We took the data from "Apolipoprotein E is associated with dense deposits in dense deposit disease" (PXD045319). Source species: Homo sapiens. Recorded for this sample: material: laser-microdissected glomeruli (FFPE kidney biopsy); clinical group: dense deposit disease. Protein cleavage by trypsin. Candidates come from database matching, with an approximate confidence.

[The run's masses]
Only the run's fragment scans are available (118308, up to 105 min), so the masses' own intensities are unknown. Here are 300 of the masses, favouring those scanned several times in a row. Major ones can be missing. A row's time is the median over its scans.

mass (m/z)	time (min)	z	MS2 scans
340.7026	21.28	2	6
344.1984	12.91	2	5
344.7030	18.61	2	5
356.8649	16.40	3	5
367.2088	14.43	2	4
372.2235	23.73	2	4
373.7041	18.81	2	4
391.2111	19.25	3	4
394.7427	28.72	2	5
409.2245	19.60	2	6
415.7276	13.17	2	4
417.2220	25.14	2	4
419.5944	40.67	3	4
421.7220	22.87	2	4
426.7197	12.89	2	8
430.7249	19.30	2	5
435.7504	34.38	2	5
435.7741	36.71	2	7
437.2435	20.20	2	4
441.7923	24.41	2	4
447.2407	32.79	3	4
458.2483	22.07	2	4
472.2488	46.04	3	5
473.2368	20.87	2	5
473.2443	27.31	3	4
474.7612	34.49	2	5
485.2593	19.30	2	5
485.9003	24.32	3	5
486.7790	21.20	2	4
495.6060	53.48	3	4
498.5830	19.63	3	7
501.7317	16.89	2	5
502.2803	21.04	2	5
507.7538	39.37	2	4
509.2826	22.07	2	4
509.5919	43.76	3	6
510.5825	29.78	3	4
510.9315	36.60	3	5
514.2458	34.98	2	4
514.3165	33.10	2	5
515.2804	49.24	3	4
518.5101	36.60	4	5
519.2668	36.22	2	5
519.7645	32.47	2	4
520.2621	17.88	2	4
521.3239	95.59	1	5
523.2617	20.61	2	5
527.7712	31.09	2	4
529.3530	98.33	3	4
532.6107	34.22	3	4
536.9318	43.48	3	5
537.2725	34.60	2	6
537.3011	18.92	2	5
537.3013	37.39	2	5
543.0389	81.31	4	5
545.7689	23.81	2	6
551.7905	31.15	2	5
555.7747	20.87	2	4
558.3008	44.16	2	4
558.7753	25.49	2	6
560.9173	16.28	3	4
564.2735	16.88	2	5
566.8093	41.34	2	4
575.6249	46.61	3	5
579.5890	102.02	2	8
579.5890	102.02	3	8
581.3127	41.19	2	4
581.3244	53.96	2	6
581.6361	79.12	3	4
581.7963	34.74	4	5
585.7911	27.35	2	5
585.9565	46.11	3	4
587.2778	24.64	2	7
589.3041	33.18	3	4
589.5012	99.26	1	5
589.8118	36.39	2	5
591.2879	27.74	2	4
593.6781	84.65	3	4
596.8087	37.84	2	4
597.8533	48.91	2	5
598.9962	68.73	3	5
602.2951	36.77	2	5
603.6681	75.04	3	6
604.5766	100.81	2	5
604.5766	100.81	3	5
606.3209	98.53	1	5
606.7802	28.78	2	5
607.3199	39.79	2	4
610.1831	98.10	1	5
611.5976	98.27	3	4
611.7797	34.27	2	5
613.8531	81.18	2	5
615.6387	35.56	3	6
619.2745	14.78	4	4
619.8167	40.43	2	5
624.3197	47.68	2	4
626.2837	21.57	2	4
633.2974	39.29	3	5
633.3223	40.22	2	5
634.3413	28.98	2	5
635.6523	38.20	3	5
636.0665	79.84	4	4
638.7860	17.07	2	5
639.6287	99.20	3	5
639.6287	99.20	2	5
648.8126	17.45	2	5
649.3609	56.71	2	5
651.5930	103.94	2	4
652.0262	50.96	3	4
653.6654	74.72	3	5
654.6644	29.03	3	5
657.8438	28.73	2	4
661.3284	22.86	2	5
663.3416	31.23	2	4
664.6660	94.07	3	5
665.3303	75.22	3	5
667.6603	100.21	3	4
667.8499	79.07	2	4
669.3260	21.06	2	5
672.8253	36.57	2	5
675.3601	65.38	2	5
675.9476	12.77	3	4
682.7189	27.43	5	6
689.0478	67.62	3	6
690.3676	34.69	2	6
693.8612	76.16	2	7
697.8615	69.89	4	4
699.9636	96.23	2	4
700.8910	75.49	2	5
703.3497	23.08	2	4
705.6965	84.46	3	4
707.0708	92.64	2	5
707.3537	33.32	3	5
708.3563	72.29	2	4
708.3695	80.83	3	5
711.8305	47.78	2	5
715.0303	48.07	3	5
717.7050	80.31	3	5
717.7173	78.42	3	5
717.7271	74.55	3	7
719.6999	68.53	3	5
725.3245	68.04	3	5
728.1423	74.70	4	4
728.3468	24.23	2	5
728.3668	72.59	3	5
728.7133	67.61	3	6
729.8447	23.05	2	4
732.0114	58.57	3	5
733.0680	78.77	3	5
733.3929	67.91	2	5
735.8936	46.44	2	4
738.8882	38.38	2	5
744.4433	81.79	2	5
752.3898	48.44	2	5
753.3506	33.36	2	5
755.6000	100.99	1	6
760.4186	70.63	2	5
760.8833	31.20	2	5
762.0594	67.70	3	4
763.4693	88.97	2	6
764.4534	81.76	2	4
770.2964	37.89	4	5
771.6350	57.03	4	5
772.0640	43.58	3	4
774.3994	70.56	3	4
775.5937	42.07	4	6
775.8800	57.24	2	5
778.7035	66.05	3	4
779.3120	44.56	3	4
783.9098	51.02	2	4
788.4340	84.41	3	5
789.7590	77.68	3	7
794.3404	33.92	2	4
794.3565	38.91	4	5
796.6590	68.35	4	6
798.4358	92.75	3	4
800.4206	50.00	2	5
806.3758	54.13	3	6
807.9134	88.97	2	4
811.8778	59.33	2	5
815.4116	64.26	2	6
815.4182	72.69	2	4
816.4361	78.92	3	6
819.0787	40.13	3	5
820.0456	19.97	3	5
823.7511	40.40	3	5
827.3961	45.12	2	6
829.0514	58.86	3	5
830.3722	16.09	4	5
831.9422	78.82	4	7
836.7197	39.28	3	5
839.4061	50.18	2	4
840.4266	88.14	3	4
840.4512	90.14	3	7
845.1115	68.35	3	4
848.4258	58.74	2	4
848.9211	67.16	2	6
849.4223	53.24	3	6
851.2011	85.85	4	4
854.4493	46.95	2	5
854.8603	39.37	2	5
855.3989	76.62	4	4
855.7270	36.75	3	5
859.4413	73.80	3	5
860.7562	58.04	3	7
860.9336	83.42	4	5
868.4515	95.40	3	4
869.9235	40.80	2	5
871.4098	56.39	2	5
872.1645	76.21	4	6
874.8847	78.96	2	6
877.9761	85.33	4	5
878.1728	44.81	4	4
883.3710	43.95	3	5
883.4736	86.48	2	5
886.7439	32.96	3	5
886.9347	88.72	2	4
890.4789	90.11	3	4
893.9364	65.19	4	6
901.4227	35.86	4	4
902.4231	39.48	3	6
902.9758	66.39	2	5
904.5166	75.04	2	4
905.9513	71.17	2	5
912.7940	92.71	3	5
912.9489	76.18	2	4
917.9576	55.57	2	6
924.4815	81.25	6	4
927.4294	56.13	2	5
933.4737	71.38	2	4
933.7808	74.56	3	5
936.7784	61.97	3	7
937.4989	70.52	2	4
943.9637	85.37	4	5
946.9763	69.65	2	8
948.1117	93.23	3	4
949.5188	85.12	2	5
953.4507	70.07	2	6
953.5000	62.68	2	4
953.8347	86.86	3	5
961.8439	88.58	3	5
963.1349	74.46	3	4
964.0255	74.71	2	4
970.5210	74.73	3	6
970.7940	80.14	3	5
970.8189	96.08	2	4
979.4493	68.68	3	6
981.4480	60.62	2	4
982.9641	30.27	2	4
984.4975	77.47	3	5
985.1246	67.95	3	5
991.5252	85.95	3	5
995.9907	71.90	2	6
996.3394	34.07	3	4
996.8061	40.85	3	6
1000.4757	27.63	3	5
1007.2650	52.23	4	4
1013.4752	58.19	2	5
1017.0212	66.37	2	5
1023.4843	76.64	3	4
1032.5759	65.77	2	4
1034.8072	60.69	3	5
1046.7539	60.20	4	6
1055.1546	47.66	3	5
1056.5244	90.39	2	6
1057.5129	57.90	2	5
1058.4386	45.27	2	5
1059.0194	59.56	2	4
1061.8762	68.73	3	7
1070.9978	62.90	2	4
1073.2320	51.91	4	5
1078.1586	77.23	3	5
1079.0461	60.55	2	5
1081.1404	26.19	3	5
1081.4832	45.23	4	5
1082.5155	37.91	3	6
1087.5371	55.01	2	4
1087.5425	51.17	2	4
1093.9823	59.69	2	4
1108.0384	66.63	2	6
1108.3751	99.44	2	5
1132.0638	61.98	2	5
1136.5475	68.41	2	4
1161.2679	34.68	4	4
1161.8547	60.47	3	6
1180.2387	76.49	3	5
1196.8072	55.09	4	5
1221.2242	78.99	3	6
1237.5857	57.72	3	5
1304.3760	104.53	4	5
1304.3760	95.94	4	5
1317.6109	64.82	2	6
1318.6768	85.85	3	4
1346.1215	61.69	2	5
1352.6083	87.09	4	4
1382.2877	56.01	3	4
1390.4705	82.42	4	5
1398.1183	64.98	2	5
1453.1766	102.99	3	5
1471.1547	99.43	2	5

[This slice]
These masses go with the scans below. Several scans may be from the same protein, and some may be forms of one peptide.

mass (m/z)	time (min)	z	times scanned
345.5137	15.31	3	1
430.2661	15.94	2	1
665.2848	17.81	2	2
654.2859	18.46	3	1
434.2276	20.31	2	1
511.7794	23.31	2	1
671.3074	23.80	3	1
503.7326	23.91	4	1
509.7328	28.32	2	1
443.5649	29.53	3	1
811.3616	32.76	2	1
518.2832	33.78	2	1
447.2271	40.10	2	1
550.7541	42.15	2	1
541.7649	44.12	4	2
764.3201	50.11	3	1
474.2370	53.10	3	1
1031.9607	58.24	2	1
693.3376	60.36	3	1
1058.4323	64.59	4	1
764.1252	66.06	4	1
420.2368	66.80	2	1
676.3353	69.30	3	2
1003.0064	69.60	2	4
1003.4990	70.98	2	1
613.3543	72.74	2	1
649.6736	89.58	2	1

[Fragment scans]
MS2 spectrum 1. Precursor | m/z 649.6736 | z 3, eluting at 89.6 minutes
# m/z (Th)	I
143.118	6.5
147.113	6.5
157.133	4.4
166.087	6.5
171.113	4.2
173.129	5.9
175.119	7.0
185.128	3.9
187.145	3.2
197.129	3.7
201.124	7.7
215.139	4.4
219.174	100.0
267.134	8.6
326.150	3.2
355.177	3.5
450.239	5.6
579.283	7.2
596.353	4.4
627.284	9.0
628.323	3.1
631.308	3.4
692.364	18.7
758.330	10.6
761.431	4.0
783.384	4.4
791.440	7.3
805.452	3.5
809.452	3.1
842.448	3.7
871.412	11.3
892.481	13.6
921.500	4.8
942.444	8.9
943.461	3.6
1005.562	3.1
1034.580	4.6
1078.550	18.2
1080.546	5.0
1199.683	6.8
Peptide matches: {"NFHEVMLALTVLETCVK": "99%"}
Protein: Target of Myb1 membrane trafficking protein (TOM1, O60784)
Marked peaks:
  692.364 y6
  892.481 y8
  871.412 b7
  758.330 b6
  627.284 b5
  942.444 b8
  791.440 y7
  579.283 y5
  147.113 y1
  450.239 y4
  628.323 b11(2+)
  1005.562 y9

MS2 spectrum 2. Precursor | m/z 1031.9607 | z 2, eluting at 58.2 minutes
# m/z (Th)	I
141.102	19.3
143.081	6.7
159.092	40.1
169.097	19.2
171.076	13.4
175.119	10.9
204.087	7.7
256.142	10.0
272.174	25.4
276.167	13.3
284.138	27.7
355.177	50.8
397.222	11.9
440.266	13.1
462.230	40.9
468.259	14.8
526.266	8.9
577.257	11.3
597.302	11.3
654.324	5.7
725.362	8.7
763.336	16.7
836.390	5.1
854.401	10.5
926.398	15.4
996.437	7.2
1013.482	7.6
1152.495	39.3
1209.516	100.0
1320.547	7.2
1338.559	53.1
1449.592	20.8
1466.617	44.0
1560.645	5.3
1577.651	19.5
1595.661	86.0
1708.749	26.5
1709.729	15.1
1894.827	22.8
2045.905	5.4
Peptide matches: {"PWIEQEGPEYWDQETR": "85%"}
Protein: HLA class I histocompatibility antigen, A alpha chain (HLA-A, P04439)
Marked peaks:
  159.092 Imm-W
  284.138 b2
  276.167 y2
  397.222 b3
  175.119 y1
  256.142 a2
  526.266 b4
  654.324 b5

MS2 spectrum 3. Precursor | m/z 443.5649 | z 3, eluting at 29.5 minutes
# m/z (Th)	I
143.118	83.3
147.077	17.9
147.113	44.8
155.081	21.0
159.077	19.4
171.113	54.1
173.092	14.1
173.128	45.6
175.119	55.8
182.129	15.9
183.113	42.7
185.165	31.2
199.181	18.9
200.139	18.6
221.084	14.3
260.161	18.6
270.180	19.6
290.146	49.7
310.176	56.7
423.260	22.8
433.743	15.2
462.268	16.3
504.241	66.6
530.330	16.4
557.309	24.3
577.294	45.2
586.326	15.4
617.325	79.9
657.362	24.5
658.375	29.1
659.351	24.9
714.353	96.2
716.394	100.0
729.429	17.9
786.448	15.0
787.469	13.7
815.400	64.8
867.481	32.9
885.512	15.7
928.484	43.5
Peptide matches: {"EASILTHDSSIR": "99%"}
Protein: Fibrinogen gamma chain (FGG, P02679)
Marked peaks:
  714.353 y6
  815.400 y7
  175.119 y1
  577.294 y5
  928.484 y8
  462.268 y4
  173.092 a2

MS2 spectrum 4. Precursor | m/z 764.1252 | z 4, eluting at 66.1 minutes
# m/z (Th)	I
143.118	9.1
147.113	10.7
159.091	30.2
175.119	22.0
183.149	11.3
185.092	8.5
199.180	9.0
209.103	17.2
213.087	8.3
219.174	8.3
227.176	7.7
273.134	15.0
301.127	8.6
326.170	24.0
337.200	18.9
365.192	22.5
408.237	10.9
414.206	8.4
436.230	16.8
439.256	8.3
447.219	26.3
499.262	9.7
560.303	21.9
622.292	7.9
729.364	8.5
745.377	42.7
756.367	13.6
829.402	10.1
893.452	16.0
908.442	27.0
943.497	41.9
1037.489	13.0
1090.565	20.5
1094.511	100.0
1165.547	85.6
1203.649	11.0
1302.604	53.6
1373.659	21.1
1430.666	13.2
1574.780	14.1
Peptide matches: {"NWIQYK[+14.0157]EGFGHLSPTGTTEFWLGNEK": "25%", "NWIQYKEGFGHLSPTGTTE[+14.0157]FWLGNEK": "5%"}
Protein: Fibrinogen gamma chain (FGG, P02679), if the peptide is right
Marked peaks for the leading candidate:
  159.091 Imm-W
  447.219 y4
  560.303 y5
  893.452 y7
  273.134 a2
  1574.780 b13
  147.113 y1
  301.127 b2

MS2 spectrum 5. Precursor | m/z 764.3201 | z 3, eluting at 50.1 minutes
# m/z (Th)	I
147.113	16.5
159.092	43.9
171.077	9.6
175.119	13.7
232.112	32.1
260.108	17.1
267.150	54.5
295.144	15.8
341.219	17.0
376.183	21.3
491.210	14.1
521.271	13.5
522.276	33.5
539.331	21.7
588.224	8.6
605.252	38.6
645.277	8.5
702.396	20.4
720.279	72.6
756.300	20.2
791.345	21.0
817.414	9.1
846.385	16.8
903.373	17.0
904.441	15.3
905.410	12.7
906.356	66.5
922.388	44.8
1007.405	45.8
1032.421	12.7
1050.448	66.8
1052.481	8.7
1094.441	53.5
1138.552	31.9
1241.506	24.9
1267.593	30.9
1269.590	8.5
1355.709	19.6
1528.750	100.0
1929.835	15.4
Peptide matches: {"FFTSHNGMQFSTWDNDNDK": "99%"}
Protein: Fibrinogen gamma chain (FGG, P02679)
Marked peaks:
  720.279 y6
  1050.448 b9
  906.356 y7
  267.150 a2
  1094.441 y9
  1007.405 y8
  922.388 b8
  159.092 Imm-W
  605.252 y5
  232.112 internal-MQ-CO
  1241.506 y10
  376.183 y3
  791.345 b7
  260.108 internal-MQ
  147.113 y1
  295.144 b2
  491.210 y4
  588.224 y5-NH3

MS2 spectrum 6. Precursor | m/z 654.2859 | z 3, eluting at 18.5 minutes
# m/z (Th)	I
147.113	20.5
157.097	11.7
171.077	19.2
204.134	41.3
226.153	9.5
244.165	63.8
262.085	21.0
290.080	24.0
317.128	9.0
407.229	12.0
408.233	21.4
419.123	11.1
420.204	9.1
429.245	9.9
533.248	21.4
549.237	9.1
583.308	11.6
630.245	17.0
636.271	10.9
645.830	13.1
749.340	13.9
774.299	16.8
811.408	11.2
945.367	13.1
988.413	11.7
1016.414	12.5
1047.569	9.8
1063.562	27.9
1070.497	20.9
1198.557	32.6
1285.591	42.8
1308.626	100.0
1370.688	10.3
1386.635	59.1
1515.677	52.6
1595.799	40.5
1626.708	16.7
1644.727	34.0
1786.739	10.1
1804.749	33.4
Peptide matches: {"GVC[+57.0215]EETSGAYEK[+14.0157]TDTDGK": "75%", "GVC[+57.0215]EETSGAYE[+14.0157]KTDTDGK": "10%"}
Protein: Protein AMBP (AMBP, P02760)
Marked peaks for the leading candidate:
  244.165 internal-K[+14.0157]T
  1386.635 y13
  1515.677 y14
  1285.591 y12
  204.134 y2
  1644.727 y15
  1804.749 y16
  1198.557 y11
  290.080 internal-C[+57.0215]E
  262.085 internal-C[+57.0215]E-CO
  1070.497 y9
  147.113 y1
  1626.708 y15-H2O
  749.340 y14-H2O(2+)
  157.097 b2
  419.123 internal-C[+57.0215]EE
  1786.739 y16-H2O
  226.153 internal-K[+14.0157]T-H2O
  420.204 y4
  317.128 b3

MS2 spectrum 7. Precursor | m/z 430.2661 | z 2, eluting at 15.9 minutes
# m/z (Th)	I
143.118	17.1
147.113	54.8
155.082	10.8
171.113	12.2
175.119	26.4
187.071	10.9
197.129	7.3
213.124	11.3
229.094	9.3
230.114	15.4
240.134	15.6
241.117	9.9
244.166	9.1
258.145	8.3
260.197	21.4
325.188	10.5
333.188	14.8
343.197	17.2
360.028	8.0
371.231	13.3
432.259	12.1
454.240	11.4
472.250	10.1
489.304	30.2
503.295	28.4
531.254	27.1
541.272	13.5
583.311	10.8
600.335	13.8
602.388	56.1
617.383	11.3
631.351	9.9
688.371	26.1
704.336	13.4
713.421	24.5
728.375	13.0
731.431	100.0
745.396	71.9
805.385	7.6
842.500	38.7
Peptide matches: {"KELASALK": "40%", "KELTQIK": "30%"}
Protein: Annexin A2 (ANXA2, P07355) (or a close relative), if the peptide is right
Marked peaks for the leading candidate:
  731.431 y7
  602.388 y6
  147.113 y1
  489.304 y5
  713.421 b7
  260.197 y2
  343.197 internal-LASA
  240.134 b2-H2O
  230.114 internal-ASA
  600.335 b6
  371.231 b3
  213.124 b4-NH3(2+)
  583.311 b6-NH3
  241.117 b2-NH3
  258.145 b2
Likely interfering peptide: LGGQAVGTR/2 at m/z 429.74, with b2 171.113, y1 175.119, y3 333.188, y4 432.259, y5 503.295, y6 631.351, y7 688.371, y8 745.396

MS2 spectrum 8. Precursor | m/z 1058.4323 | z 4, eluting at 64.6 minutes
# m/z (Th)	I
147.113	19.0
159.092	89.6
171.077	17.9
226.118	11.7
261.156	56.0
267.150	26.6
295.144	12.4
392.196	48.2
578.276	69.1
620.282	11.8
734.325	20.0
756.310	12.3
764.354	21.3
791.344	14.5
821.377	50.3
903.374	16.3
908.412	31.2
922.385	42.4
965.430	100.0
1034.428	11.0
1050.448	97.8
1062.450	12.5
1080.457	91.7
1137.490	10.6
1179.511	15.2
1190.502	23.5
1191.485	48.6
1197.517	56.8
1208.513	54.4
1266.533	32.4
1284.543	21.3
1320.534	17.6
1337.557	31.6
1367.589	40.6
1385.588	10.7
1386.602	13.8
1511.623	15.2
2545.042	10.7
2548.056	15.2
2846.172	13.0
Compared with scan 5, the neutral mass is about 1939.76 Da heavier. Recurring here: that scan's b2, b7, b8, b9 and y1.
Peptide matches: {"FFTSHNGMQFSTWDNDNDKFEGNCAEQDGSGWWMNK": "99%"}
Protein: Fibrinogen gamma chain (FGG, P02679)
Marked peaks:
  965.430 y8
  1050.448 b9
  1080.457 y9
  159.092 Imm-W
  578.276 y4
  1197.517 b10
  261.156 y2
  1208.513 y10
  821.377 y6
  1191.485 y10-NH3
  392.196 y3
  922.385 b8
  1367.589 b12-H2O
  1266.533 b11-H2O
  1337.557 y11
  908.412 y7
  267.150 a2
  1190.502 y10-H2O
  1284.543 b11
  764.354 y5
  734.325 b6
  147.113 y1
  1320.534 y11-NH3
  1179.511 b10-H2O
  791.344 b7
  1386.602 b12 iso1
  1062.450 y9-H2O
  295.144 b2
  756.310 y13(2+)
  620.282 b5
  1385.588 b12

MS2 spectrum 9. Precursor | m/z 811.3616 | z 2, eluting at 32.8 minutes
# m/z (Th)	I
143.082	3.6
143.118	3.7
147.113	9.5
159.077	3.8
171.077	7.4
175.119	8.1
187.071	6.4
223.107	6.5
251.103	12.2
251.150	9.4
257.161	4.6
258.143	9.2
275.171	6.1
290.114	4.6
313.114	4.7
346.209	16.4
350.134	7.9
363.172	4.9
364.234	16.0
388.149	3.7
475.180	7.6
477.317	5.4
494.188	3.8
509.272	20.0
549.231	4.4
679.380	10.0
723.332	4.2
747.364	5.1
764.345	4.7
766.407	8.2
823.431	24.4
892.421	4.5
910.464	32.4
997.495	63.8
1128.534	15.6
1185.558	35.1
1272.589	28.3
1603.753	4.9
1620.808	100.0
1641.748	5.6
Peptide matches: {"ADYSGMSSGSGLYAQK": "99%"}
Protein: Serpin B13 (SERPINB13, Q9UIV8)
Marked peaks:
  997.495 y10
  1185.558 y12
  910.464 y9
  1272.589 y13
  823.431 y8
  509.272 y4
  346.209 y3
  1128.534 y11
  251.103 internal-YS
  679.380 y6
  147.113 y1
  258.143 y2-NH3
  766.407 y7
  350.134 b3
  223.107 internal-YS-CO
  187.071 b2
  275.171 y2
  257.161 y2-H2O
  159.077 a2
  494.188 b5

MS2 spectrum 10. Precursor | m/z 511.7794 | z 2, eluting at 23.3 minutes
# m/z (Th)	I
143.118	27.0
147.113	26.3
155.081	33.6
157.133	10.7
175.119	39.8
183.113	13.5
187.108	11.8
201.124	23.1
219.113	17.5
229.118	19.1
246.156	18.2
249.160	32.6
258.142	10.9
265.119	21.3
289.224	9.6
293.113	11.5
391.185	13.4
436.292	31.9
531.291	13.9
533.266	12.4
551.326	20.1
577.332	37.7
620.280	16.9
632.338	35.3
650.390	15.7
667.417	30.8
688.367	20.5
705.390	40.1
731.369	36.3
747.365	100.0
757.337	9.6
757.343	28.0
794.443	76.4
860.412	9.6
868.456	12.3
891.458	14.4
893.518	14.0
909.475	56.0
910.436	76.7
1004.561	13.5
Peptide matches: {"LDGSVDFK[+14.0157]K": "85%"}
Protein: Fibrinogen gamma chain (FGG, P02679)
Marked peaks:
  794.443 y7
  909.475 y8
  436.292 y3
  147.113 y1
  201.124 a2
  551.326 y4
  229.118 b2
  650.390 y5
  891.458 y8-H2O
  258.142 a3
  289.224 y2

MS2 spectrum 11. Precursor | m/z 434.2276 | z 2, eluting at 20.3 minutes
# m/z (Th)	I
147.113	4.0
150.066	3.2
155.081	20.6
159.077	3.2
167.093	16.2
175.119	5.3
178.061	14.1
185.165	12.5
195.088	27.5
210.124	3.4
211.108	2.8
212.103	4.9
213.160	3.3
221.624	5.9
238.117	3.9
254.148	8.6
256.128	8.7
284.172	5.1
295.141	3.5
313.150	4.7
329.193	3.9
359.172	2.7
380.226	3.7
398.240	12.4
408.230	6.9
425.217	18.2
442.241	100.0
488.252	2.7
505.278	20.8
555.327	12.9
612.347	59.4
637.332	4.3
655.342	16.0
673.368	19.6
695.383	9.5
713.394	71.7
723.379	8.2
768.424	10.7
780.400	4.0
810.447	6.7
Peptide matches: {"GHFQGPPK": "90%"}
Protein: Xin actin-binding repeat-containing protein 1 (XIRP1, Q702N8)
Marked peaks:
  195.088 b2
  673.368 y6
  425.217 parent-H2O(2+)
  167.093 a2
  398.240 y4
  147.113 y1
  380.226 y4-H2O

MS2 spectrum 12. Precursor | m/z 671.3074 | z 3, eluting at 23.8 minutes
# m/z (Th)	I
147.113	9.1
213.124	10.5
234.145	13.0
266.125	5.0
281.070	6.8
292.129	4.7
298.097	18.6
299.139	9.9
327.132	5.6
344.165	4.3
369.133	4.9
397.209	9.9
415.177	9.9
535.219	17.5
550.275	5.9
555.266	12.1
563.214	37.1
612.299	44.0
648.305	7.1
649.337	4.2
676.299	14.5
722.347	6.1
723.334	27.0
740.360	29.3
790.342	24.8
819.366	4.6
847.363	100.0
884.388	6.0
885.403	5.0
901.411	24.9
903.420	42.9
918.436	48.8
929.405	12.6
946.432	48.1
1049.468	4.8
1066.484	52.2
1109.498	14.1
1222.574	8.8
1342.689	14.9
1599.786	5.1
Peptide matches: {"C[+57.0215]HAGHLNGVYYQGGTYSK": "99%"}
Protein: Fibrinogen gamma chain (FGG, P02679)
Marked peaks:
  847.363 b8
  1066.484 y9
  918.436 a9
  946.432 b9
  612.299 y6
  903.420 y8
  563.214 b5
  740.360 y7
  723.334 y7-NH3
  790.342 b7
  298.097 b2
  535.219 a5
  676.299 b6
  1109.498 b10
  234.145 y2
  929.405 b9-NH3
  397.209 y3
  415.177 b8-H2O(2+)
  299.139 internal-YY-CO
  147.113 y1
  1222.574 y11
  648.305 a6
  722.347 y7-H2O
  327.132 internal-YY
  266.125 internal-HAG
  885.403 y8-H2O
  369.133 b3
  1049.468 y9-NH3
  292.129 internal-YQ
  819.366 a8

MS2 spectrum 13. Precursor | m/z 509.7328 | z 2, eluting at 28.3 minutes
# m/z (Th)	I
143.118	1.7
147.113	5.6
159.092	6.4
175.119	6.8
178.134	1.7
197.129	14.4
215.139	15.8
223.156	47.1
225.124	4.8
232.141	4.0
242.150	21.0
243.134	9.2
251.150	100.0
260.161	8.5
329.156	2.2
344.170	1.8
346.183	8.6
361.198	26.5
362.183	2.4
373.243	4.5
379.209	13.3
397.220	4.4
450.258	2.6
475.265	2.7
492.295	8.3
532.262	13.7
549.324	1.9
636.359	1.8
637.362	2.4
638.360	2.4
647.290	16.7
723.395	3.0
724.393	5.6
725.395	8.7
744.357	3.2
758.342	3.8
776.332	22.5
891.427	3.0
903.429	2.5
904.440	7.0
Peptide matches: {"ELEDWNGR": "99%"}
Protein: Fibrinogen gamma chain (FGG, P02679)
Marked peaks:
  776.332 y6
  647.290 y5
  215.139 a2
  532.262 y4
  243.134 b2
  346.183 y3
  175.119 y1
  159.092 Imm-W
  225.124 b2-H2O
  232.141 y2
  329.156 y3-NH3

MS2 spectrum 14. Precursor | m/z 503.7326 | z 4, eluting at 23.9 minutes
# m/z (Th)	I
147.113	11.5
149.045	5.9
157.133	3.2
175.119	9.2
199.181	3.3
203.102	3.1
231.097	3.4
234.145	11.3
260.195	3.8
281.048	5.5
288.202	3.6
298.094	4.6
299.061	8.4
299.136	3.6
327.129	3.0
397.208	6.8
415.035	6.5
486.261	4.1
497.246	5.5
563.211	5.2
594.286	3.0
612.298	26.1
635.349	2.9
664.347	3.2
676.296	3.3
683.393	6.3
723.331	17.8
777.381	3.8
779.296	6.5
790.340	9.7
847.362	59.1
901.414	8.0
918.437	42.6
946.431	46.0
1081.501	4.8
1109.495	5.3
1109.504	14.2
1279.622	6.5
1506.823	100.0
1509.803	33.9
The same neutral mass as scan 12, at another charge and at about the same time. The peaks in common include scan 12's b7, b8, b9, b10, y1, y2, y3 and y6.
Peptide matches: {"C[+57.0215]HAGHLNGVYYQGGTYSK": "99%"}
Protein: Fibrinogen gamma chain (FGG, P02679)
Marked peaks:
  847.362 b8
  946.431 b9
  918.437 a9
  612.298 y6
  723.331 y7-NH3
  147.113 y1
  234.145 y2
  790.340 b7
  397.208 y3
  1109.495 b10
  563.211 b5
  1081.501 a10
  298.094 b2
  676.296 b6
  594.286 y6-H2O

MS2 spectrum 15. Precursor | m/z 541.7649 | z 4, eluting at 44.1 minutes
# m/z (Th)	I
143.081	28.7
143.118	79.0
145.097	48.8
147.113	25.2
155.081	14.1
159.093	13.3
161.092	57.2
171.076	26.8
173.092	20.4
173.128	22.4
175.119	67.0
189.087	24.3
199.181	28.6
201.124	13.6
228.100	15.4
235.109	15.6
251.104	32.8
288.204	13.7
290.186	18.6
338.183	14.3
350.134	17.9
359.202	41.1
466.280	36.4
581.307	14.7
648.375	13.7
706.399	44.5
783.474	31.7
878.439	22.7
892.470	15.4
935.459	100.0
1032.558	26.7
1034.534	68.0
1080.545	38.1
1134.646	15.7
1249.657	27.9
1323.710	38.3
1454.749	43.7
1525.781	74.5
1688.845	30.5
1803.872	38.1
Peptide matches: {"TSTADYAMFK[+14.0157]VGPEADKYR": "80%"}
Protein: Fibrinogen gamma chain (FGG, P02679), if the peptide is right
Marked peaks:
  935.459 y8
  1525.781 y13
  1034.534 y9
  175.119 y1
  161.092 a2
  145.097 internal-TA-CO
  1454.749 y12
  1323.710 y11
  1803.872 y15
  466.280 y3
  1688.845 y14
  171.076 b2-H2O
  189.087 b2
  878.439 y7
  173.092 internal-TA
  290.186 internal-FK[+14.0157]
  350.134 internal-ADY
  235.109 internal-YA
  581.307 y4
  338.183 y2
  155.081 internal-GP

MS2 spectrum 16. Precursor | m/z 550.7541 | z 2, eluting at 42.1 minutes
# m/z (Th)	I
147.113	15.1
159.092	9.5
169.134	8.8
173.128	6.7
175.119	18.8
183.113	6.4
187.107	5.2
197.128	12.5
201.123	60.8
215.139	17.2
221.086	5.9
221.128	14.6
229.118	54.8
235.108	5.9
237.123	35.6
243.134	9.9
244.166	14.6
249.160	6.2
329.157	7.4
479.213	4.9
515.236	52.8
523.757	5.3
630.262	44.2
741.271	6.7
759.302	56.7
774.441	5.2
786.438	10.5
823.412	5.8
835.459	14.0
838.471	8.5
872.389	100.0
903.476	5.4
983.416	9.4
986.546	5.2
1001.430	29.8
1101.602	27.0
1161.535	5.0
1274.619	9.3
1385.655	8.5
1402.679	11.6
Peptide matches: {"VELEDWN[-17.0265]GR": "70%"}
Protein: Fibrinogen gamma chain (FGG, P02679), if the peptide is right
Marked peaks:
  872.389 y7
  201.123 a2
  759.302 y6
  229.118 b2
  515.236 y4
  630.262 y5
  1001.430 y8
  175.119 y1
  215.139 internal-EL-CO
  243.134 internal-EL
  159.092 Imm-W
  983.416 y8-H2O
  329.157 y3

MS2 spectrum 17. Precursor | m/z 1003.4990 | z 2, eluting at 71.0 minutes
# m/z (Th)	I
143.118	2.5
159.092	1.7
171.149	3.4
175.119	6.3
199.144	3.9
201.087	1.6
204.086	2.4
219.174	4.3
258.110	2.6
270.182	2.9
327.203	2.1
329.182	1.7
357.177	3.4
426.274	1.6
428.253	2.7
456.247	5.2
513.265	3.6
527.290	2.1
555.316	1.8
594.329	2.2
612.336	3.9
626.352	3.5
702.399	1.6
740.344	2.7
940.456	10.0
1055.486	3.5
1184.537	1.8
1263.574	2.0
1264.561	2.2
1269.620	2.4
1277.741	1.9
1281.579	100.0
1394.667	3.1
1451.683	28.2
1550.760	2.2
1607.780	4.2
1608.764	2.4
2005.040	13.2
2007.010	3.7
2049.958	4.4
Peptide matches: {"VVAQ[+0.9840]GVGIPEDSIFTMADR": "98%"}
Protein: Protein AMBP (AMBP, P02760)
Marked peaks:
  1281.579 y11
  1451.683 y13
  940.456 y8
  175.119 y1
  456.247 b5
  1607.780 y15
  199.144 b2
  612.336 b7
  1055.486 y9
  357.177 internal-VAQ[+0.9840]G
  171.149 a2
  1394.667 y12
  270.182 b3
  428.253 a5
  740.344 y6
  258.110 internal-AQ[+0.9840]G
  594.329 b7-H2O
  1264.561 y11-NH3
  1550.760 y14
  327.203 internal-GVGI
  1263.574 y11-H2O
  555.316 b6
  1184.537 y10
  201.087 internal-AQ[+0.9840]

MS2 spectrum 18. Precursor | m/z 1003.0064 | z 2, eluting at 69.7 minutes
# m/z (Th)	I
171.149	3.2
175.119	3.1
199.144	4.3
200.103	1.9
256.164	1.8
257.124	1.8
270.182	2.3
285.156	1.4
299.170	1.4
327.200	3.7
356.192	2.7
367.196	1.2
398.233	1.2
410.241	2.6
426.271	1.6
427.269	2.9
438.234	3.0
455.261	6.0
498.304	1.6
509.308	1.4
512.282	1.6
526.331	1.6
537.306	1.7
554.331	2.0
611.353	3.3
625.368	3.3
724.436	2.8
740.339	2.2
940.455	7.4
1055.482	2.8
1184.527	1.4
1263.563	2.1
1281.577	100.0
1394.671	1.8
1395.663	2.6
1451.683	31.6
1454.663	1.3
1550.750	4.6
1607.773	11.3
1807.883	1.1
Compared with scan 17, the neutral mass is about 0.99 Da lighter. Shared peaks include scan 17's y8, y9, y10, y11, y12, y13, y14 and y15. Shifted by that mass: that scan's b5 to 455.261, b6 to 554.331, b7 to 611.353.
Peptide matches: {"VVAQGVGIPEDSIFTMADR": "99%"}
Protein: Protein AMBP (AMBP, P02760)
Marked peaks:
  1281.577 y11
  1451.683 y13
  1607.773 y15
  940.455 y8
  455.261 b5
  1550.750 y14
  199.144 b2
  327.200 internal-GVGI
  611.353 b7
  171.149 a2
  175.119 y1
  438.234 b5-NH3
  427.269 a5
  1055.482 y9
  724.436 b8
  356.192 internal-VAQG
  1395.663 y12 iso1
  270.182 b3
  740.339 y6
  1263.563 y11-H2O
  554.331 b6
  200.103 internal-AQ
  1394.671 y12
  257.124 internal-AQG
  537.306 b6-NH3
  526.331 a6
  285.156 internal-QGV
  299.170 internal-VAQ
  1184.527 y10

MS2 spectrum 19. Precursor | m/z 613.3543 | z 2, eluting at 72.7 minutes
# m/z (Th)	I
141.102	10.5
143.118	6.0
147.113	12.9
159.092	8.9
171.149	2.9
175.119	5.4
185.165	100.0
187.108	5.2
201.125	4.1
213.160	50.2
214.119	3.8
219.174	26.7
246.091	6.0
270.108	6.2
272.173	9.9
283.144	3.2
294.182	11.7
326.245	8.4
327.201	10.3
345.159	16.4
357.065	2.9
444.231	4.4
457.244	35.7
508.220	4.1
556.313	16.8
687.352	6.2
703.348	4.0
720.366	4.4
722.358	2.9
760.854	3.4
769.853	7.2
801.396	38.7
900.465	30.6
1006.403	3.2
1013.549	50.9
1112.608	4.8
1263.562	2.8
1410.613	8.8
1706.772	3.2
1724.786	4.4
Peptide matches: {"LVLVNMVYFK": "99%"}
Protein: Serpin B13 (SERPINB13, Q9UIV8)
Marked peaks:
  185.165 a2
  1013.549 y8
  213.160 b2
  801.396 y6
  457.244 y3
  900.465 y7
  556.313 y4
  345.159 internal-VNM
  147.113 y1
  294.182 y2
  327.201 internal-LVN
  326.245 b3
  687.352 y5
  246.091 internal-NM
  1112.608 y9
  508.220 internal-NMVY
  214.119 internal-VN

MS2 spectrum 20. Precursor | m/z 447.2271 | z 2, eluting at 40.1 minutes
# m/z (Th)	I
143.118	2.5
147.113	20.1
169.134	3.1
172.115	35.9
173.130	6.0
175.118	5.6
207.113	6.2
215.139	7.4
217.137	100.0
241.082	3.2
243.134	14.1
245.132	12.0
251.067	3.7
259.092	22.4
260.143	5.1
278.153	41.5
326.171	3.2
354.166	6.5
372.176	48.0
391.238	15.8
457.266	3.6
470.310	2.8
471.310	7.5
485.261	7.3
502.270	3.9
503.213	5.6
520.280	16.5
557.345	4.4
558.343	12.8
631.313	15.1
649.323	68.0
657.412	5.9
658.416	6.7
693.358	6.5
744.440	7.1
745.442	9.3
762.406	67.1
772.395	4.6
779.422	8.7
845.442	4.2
Peptide matches: {"MLEEIMK": "99%"}
Protein: Fibrinogen gamma chain (FGG, P02679)
Marked peaks:
  217.137 a2
  649.323 y5
  762.406 y6
  372.176 internal-LEE
  278.153 y2
  259.092 internal-EE
  147.113 y1
  520.280 y4
  391.238 y3
  631.313 y5-H2O
  243.134 internal-LE
  245.132 b2
  215.139 internal-LE-CO
  485.261 internal-LEEI
  354.166 internal-LEE-H2O
  503.213 b4
  260.143 y2-H2O
  502.270 y4-H2O
  241.082 internal-EE-H2O

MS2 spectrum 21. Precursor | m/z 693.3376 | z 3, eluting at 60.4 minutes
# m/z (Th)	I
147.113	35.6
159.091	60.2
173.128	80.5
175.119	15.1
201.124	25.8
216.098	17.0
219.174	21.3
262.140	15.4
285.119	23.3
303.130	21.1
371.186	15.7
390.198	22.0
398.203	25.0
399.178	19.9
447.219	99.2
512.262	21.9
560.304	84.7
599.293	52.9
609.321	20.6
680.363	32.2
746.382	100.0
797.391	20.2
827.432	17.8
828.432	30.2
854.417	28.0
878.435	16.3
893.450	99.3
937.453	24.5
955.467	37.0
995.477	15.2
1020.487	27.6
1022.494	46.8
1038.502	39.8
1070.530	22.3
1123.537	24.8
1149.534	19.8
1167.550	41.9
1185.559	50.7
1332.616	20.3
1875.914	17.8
Peptide matches: {"GFGHLSPTGTTEFWLGNEK": "99%"}
Protein: Fibrinogen gamma chain (FGG, P02679)
Marked peaks:
  746.382 y6
  893.450 y7
  447.219 y4
  560.304 y5
  173.128 internal-LS-CO
  159.091 Imm-W
  599.293 b6
  1185.559 b12
  1022.494 y8
  1167.550 b12-H2O
  1038.502 b11-H2O
  955.467 b10
  147.113 y1
  854.417 b9
  201.124 internal-LS
  1123.537 y9
  937.453 y17(2+)
  390.198 y3
  512.262 b5
  1332.616 b13
  797.391 b8
  399.178 b4

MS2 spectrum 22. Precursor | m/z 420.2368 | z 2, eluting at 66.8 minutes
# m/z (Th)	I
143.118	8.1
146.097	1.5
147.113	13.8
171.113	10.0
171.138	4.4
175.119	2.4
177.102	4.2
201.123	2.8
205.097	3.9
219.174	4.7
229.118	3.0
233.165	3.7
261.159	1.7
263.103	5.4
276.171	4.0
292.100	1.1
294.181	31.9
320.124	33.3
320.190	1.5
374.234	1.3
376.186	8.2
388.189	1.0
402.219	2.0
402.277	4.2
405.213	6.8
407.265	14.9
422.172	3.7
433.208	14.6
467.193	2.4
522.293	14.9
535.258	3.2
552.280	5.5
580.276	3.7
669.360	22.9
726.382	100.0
Peptide matches: {"LGFDLFK": "99%"}
Protein: Serpin B13 (SERPINB13, Q9UIV8)
Marked peaks:
  726.382 y6
  320.124 internal-GFD
  294.181 y2
  669.360 y5
  407.265 y3
  522.293 y4
  433.208 b4
  147.113 y1
  171.113 b2
  376.186 internal-FDL
  143.118 a2
  405.213 a4
  263.103 internal-FD
  177.102 internal-GF-CO
  276.171 y2-H2O
  205.097 internal-GF
  233.165 internal-LF-CO
  229.118 internal-DL
  201.123 internal-DL-CO
  261.159 internal-LF

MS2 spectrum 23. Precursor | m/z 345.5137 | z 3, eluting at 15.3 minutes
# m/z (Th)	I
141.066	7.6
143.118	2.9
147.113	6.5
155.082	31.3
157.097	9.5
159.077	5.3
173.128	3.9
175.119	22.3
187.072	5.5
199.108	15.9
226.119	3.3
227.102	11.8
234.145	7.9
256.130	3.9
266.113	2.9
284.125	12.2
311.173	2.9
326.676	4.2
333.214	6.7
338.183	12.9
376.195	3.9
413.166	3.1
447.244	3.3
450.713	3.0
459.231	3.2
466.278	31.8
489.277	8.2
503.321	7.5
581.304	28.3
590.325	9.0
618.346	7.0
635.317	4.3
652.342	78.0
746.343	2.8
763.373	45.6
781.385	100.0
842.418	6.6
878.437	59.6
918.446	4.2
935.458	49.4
Peptide matches: {"VGPEADKYR": "99%"}
Protein: Fibrinogen gamma chain (FGG, P02679)
Marked peaks:
  781.385 y6
  652.342 y5
  878.437 y7
  935.458 y8
  763.373 y6-H2O
  466.278 y3
  155.082 internal-GP
  581.304 y4
  175.119 y1
  199.108 internal-PE-CO
  338.183 y2
  284.125 internal-GPE
  227.102 internal-PE
  157.097 b2
  187.072 internal-AD
  159.077 internal-AD-CO
  635.317 y5-NH3
  326.676 y5(2+)
  459.231 y8-H2O(2+)
  413.166 internal-PEAD
  266.113 internal-GPE-H2O

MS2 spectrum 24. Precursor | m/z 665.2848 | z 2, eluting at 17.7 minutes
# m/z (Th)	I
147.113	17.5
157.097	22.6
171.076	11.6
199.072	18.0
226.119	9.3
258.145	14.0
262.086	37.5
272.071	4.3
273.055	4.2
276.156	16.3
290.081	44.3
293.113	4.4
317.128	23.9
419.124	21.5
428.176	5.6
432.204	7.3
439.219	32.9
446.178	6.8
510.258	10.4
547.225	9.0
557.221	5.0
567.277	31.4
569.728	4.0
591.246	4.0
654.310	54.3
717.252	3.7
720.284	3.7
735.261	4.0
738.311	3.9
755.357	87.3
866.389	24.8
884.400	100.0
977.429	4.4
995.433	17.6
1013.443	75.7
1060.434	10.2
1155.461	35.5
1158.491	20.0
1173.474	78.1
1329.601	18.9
Peptide matches: {"GVC[+57.0215]EETSGAYEK": "99%"}
Protein: Protein AMBP (AMBP, P02760)
Marked peaks:
  884.400 y8
  755.357 y7
  1173.474 y10
  1013.443 y9
  654.310 y6
  290.081 internal-C[+57.0215]E
  262.086 internal-C[+57.0215]E-CO
  1155.461 y10-H2O
  439.219 y3
  567.277 y5
  866.389 y8-H2O
  317.128 b3
  157.097 b2
  419.124 internal-C[+57.0215]EE
  995.433 y9-H2O
  147.113 y1
  276.156 y2
  258.145 y2-H2O
  510.258 y4
  293.113 internal-YE
  272.071 internal-C[+57.0215]E-H2O

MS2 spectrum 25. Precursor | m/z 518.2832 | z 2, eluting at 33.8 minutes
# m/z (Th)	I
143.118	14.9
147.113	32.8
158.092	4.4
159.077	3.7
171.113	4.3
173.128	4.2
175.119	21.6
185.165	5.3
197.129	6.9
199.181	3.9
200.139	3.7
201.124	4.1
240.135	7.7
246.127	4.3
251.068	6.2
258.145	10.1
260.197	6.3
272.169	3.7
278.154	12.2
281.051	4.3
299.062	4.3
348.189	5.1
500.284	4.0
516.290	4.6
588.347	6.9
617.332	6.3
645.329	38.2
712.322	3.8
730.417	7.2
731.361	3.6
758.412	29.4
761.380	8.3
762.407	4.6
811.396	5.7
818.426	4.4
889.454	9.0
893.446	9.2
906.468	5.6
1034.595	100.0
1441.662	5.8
Compared with scan 20, the neutral mass is about 142.11 Da heavier. Shared peaks include that scan's y1, y2 and y6. Moved by the same mass: that scan's b4 to 645.329 (b5 here).
Peptide matches: {"K[+14.0157]MLEEIMK": "90%"}
Protein: Fibrinogen gamma chain (FGG, P02679)
Marked peaks:
  645.329 b5
  147.113 y1
  758.412 b6
  278.154 y2
  893.446 y7
  889.454 b7
  730.417 a6
  617.332 a5
  762.407 y6
  516.290 b4

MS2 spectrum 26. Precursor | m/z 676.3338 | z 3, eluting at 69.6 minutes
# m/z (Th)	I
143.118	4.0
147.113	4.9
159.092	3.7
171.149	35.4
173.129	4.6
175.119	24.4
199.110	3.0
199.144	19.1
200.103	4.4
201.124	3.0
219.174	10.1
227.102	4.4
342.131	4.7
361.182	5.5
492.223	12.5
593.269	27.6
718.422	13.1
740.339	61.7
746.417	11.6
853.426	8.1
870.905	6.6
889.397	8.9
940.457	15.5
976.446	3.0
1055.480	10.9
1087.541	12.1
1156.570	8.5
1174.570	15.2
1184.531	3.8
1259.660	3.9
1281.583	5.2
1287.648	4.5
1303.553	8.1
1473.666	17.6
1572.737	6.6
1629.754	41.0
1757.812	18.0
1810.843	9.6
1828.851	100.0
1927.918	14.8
Peptide matches: no confident match

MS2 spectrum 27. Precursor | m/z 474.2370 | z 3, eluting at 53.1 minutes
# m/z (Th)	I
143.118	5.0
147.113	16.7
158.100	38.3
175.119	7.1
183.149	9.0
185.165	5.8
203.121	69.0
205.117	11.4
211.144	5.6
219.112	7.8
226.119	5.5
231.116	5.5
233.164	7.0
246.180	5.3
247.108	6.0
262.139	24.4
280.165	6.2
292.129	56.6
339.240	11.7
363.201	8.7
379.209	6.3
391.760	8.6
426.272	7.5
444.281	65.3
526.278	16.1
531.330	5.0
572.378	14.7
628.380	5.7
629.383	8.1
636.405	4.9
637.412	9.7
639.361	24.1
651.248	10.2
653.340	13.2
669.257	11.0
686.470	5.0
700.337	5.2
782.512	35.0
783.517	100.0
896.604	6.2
Peptide matches: {"HNESNSILFFGR": "90%"}
Protein: Serpin B13 (SERPINB13, Q9UIV8)
Marked peaks:
  639.361 y5
  526.278 y4
  669.257 b6
  651.248 b6-H2O
  175.119 y1
  379.209 y3

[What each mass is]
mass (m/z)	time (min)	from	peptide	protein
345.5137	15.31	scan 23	VGPEADKYR	FGG
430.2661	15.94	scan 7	KELASALK (only a guess)	ANXA2 (or a close relative), if the peptide is right
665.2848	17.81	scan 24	GVC[+57.0215]EETSGAYEK	AMBP
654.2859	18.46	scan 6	GVC[+57.0215]EETSGAYEK[+14.0157]TDTDGK (site uncertain)	AMBP
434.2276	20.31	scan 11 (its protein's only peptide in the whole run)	GHFQGPPK	XIRP1 (rests on one peptide)
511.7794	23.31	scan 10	LDGSVDFK[+14.0157]K	FGG
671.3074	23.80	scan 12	C[+57.0215]HAGHLNGVYYQGGTYSK	FGG
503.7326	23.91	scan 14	C[+57.0215]HAGHLNGVYYQGGTYSK	FGG
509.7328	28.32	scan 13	ELEDWNGR	FGG
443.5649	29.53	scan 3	EASILTHDSSIR	FGG
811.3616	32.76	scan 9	ADYSGMSSGSGLYAQK	SERPINB13
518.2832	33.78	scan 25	K[+14.0157]MLEEIMK	FGG
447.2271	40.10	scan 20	MLEEIMK	FGG
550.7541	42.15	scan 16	VELEDWN[-17.0265]GR (uncertain)	FGG, if the peptide is right
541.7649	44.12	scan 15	TSTADYAMFK[+14.0157]VGPEADKYR (uncertain)	FGG, if the peptide is right
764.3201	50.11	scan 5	FFTSHNGMQFSTWDNDNDK	FGG
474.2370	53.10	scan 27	HNESNSILFFGR	SERPINB13
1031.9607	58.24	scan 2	PWIEQEGPEYWDQETR	HLA-A
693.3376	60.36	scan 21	GFGHLSPTGTTEFWLGNEK	FGG
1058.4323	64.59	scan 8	FFTSHNGMQFSTWDNDNDKFEGNCAEQDGSGWWMNK	FGG
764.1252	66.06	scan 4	NWIQYK[+14.0157]EGFGHLSPTGTTEFWLGNEK (only a guess)	FGG, if the peptide is right
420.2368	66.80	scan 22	LGFDLFK	SERPINB13
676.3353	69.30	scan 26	unknown	-
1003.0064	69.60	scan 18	VVAQGVGIPEDSIFTMADR	AMBP
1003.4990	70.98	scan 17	VVAQ[+0.9840]GVGIPEDSIFTMADR	AMBP
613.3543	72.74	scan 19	LVLVNMVYFK	SERPINB13
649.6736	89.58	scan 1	NFHEVMLALTVLETCVK	TOM1

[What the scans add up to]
- Scans 3, 5, 8, 10, 12, 13, 14, 20, 21, 23 and 25: 10 peptides of Fibrinogen gamma chain (FGG, P02679). These scans cover residues 114-121, 123-134, 224-232, 240-258, 275-282, 293-301 and 329-382 of its 453 residues. Scans 4, 15 and 16 may belong here too.
- Scans 6, 17, 18 and 24: 3 peptides of Protein AMBP (AMBP, P02760). These scans cover residues 89-106 and 167-185 of its 352 residues.
- Scans 9, 19, 22 and 27: 4 peptides of Serpin B13 (SERPINB13, Q9UIV8). These scans cover residues 11-17, 175-184, 314-329 and 376-387 of its 391 residues.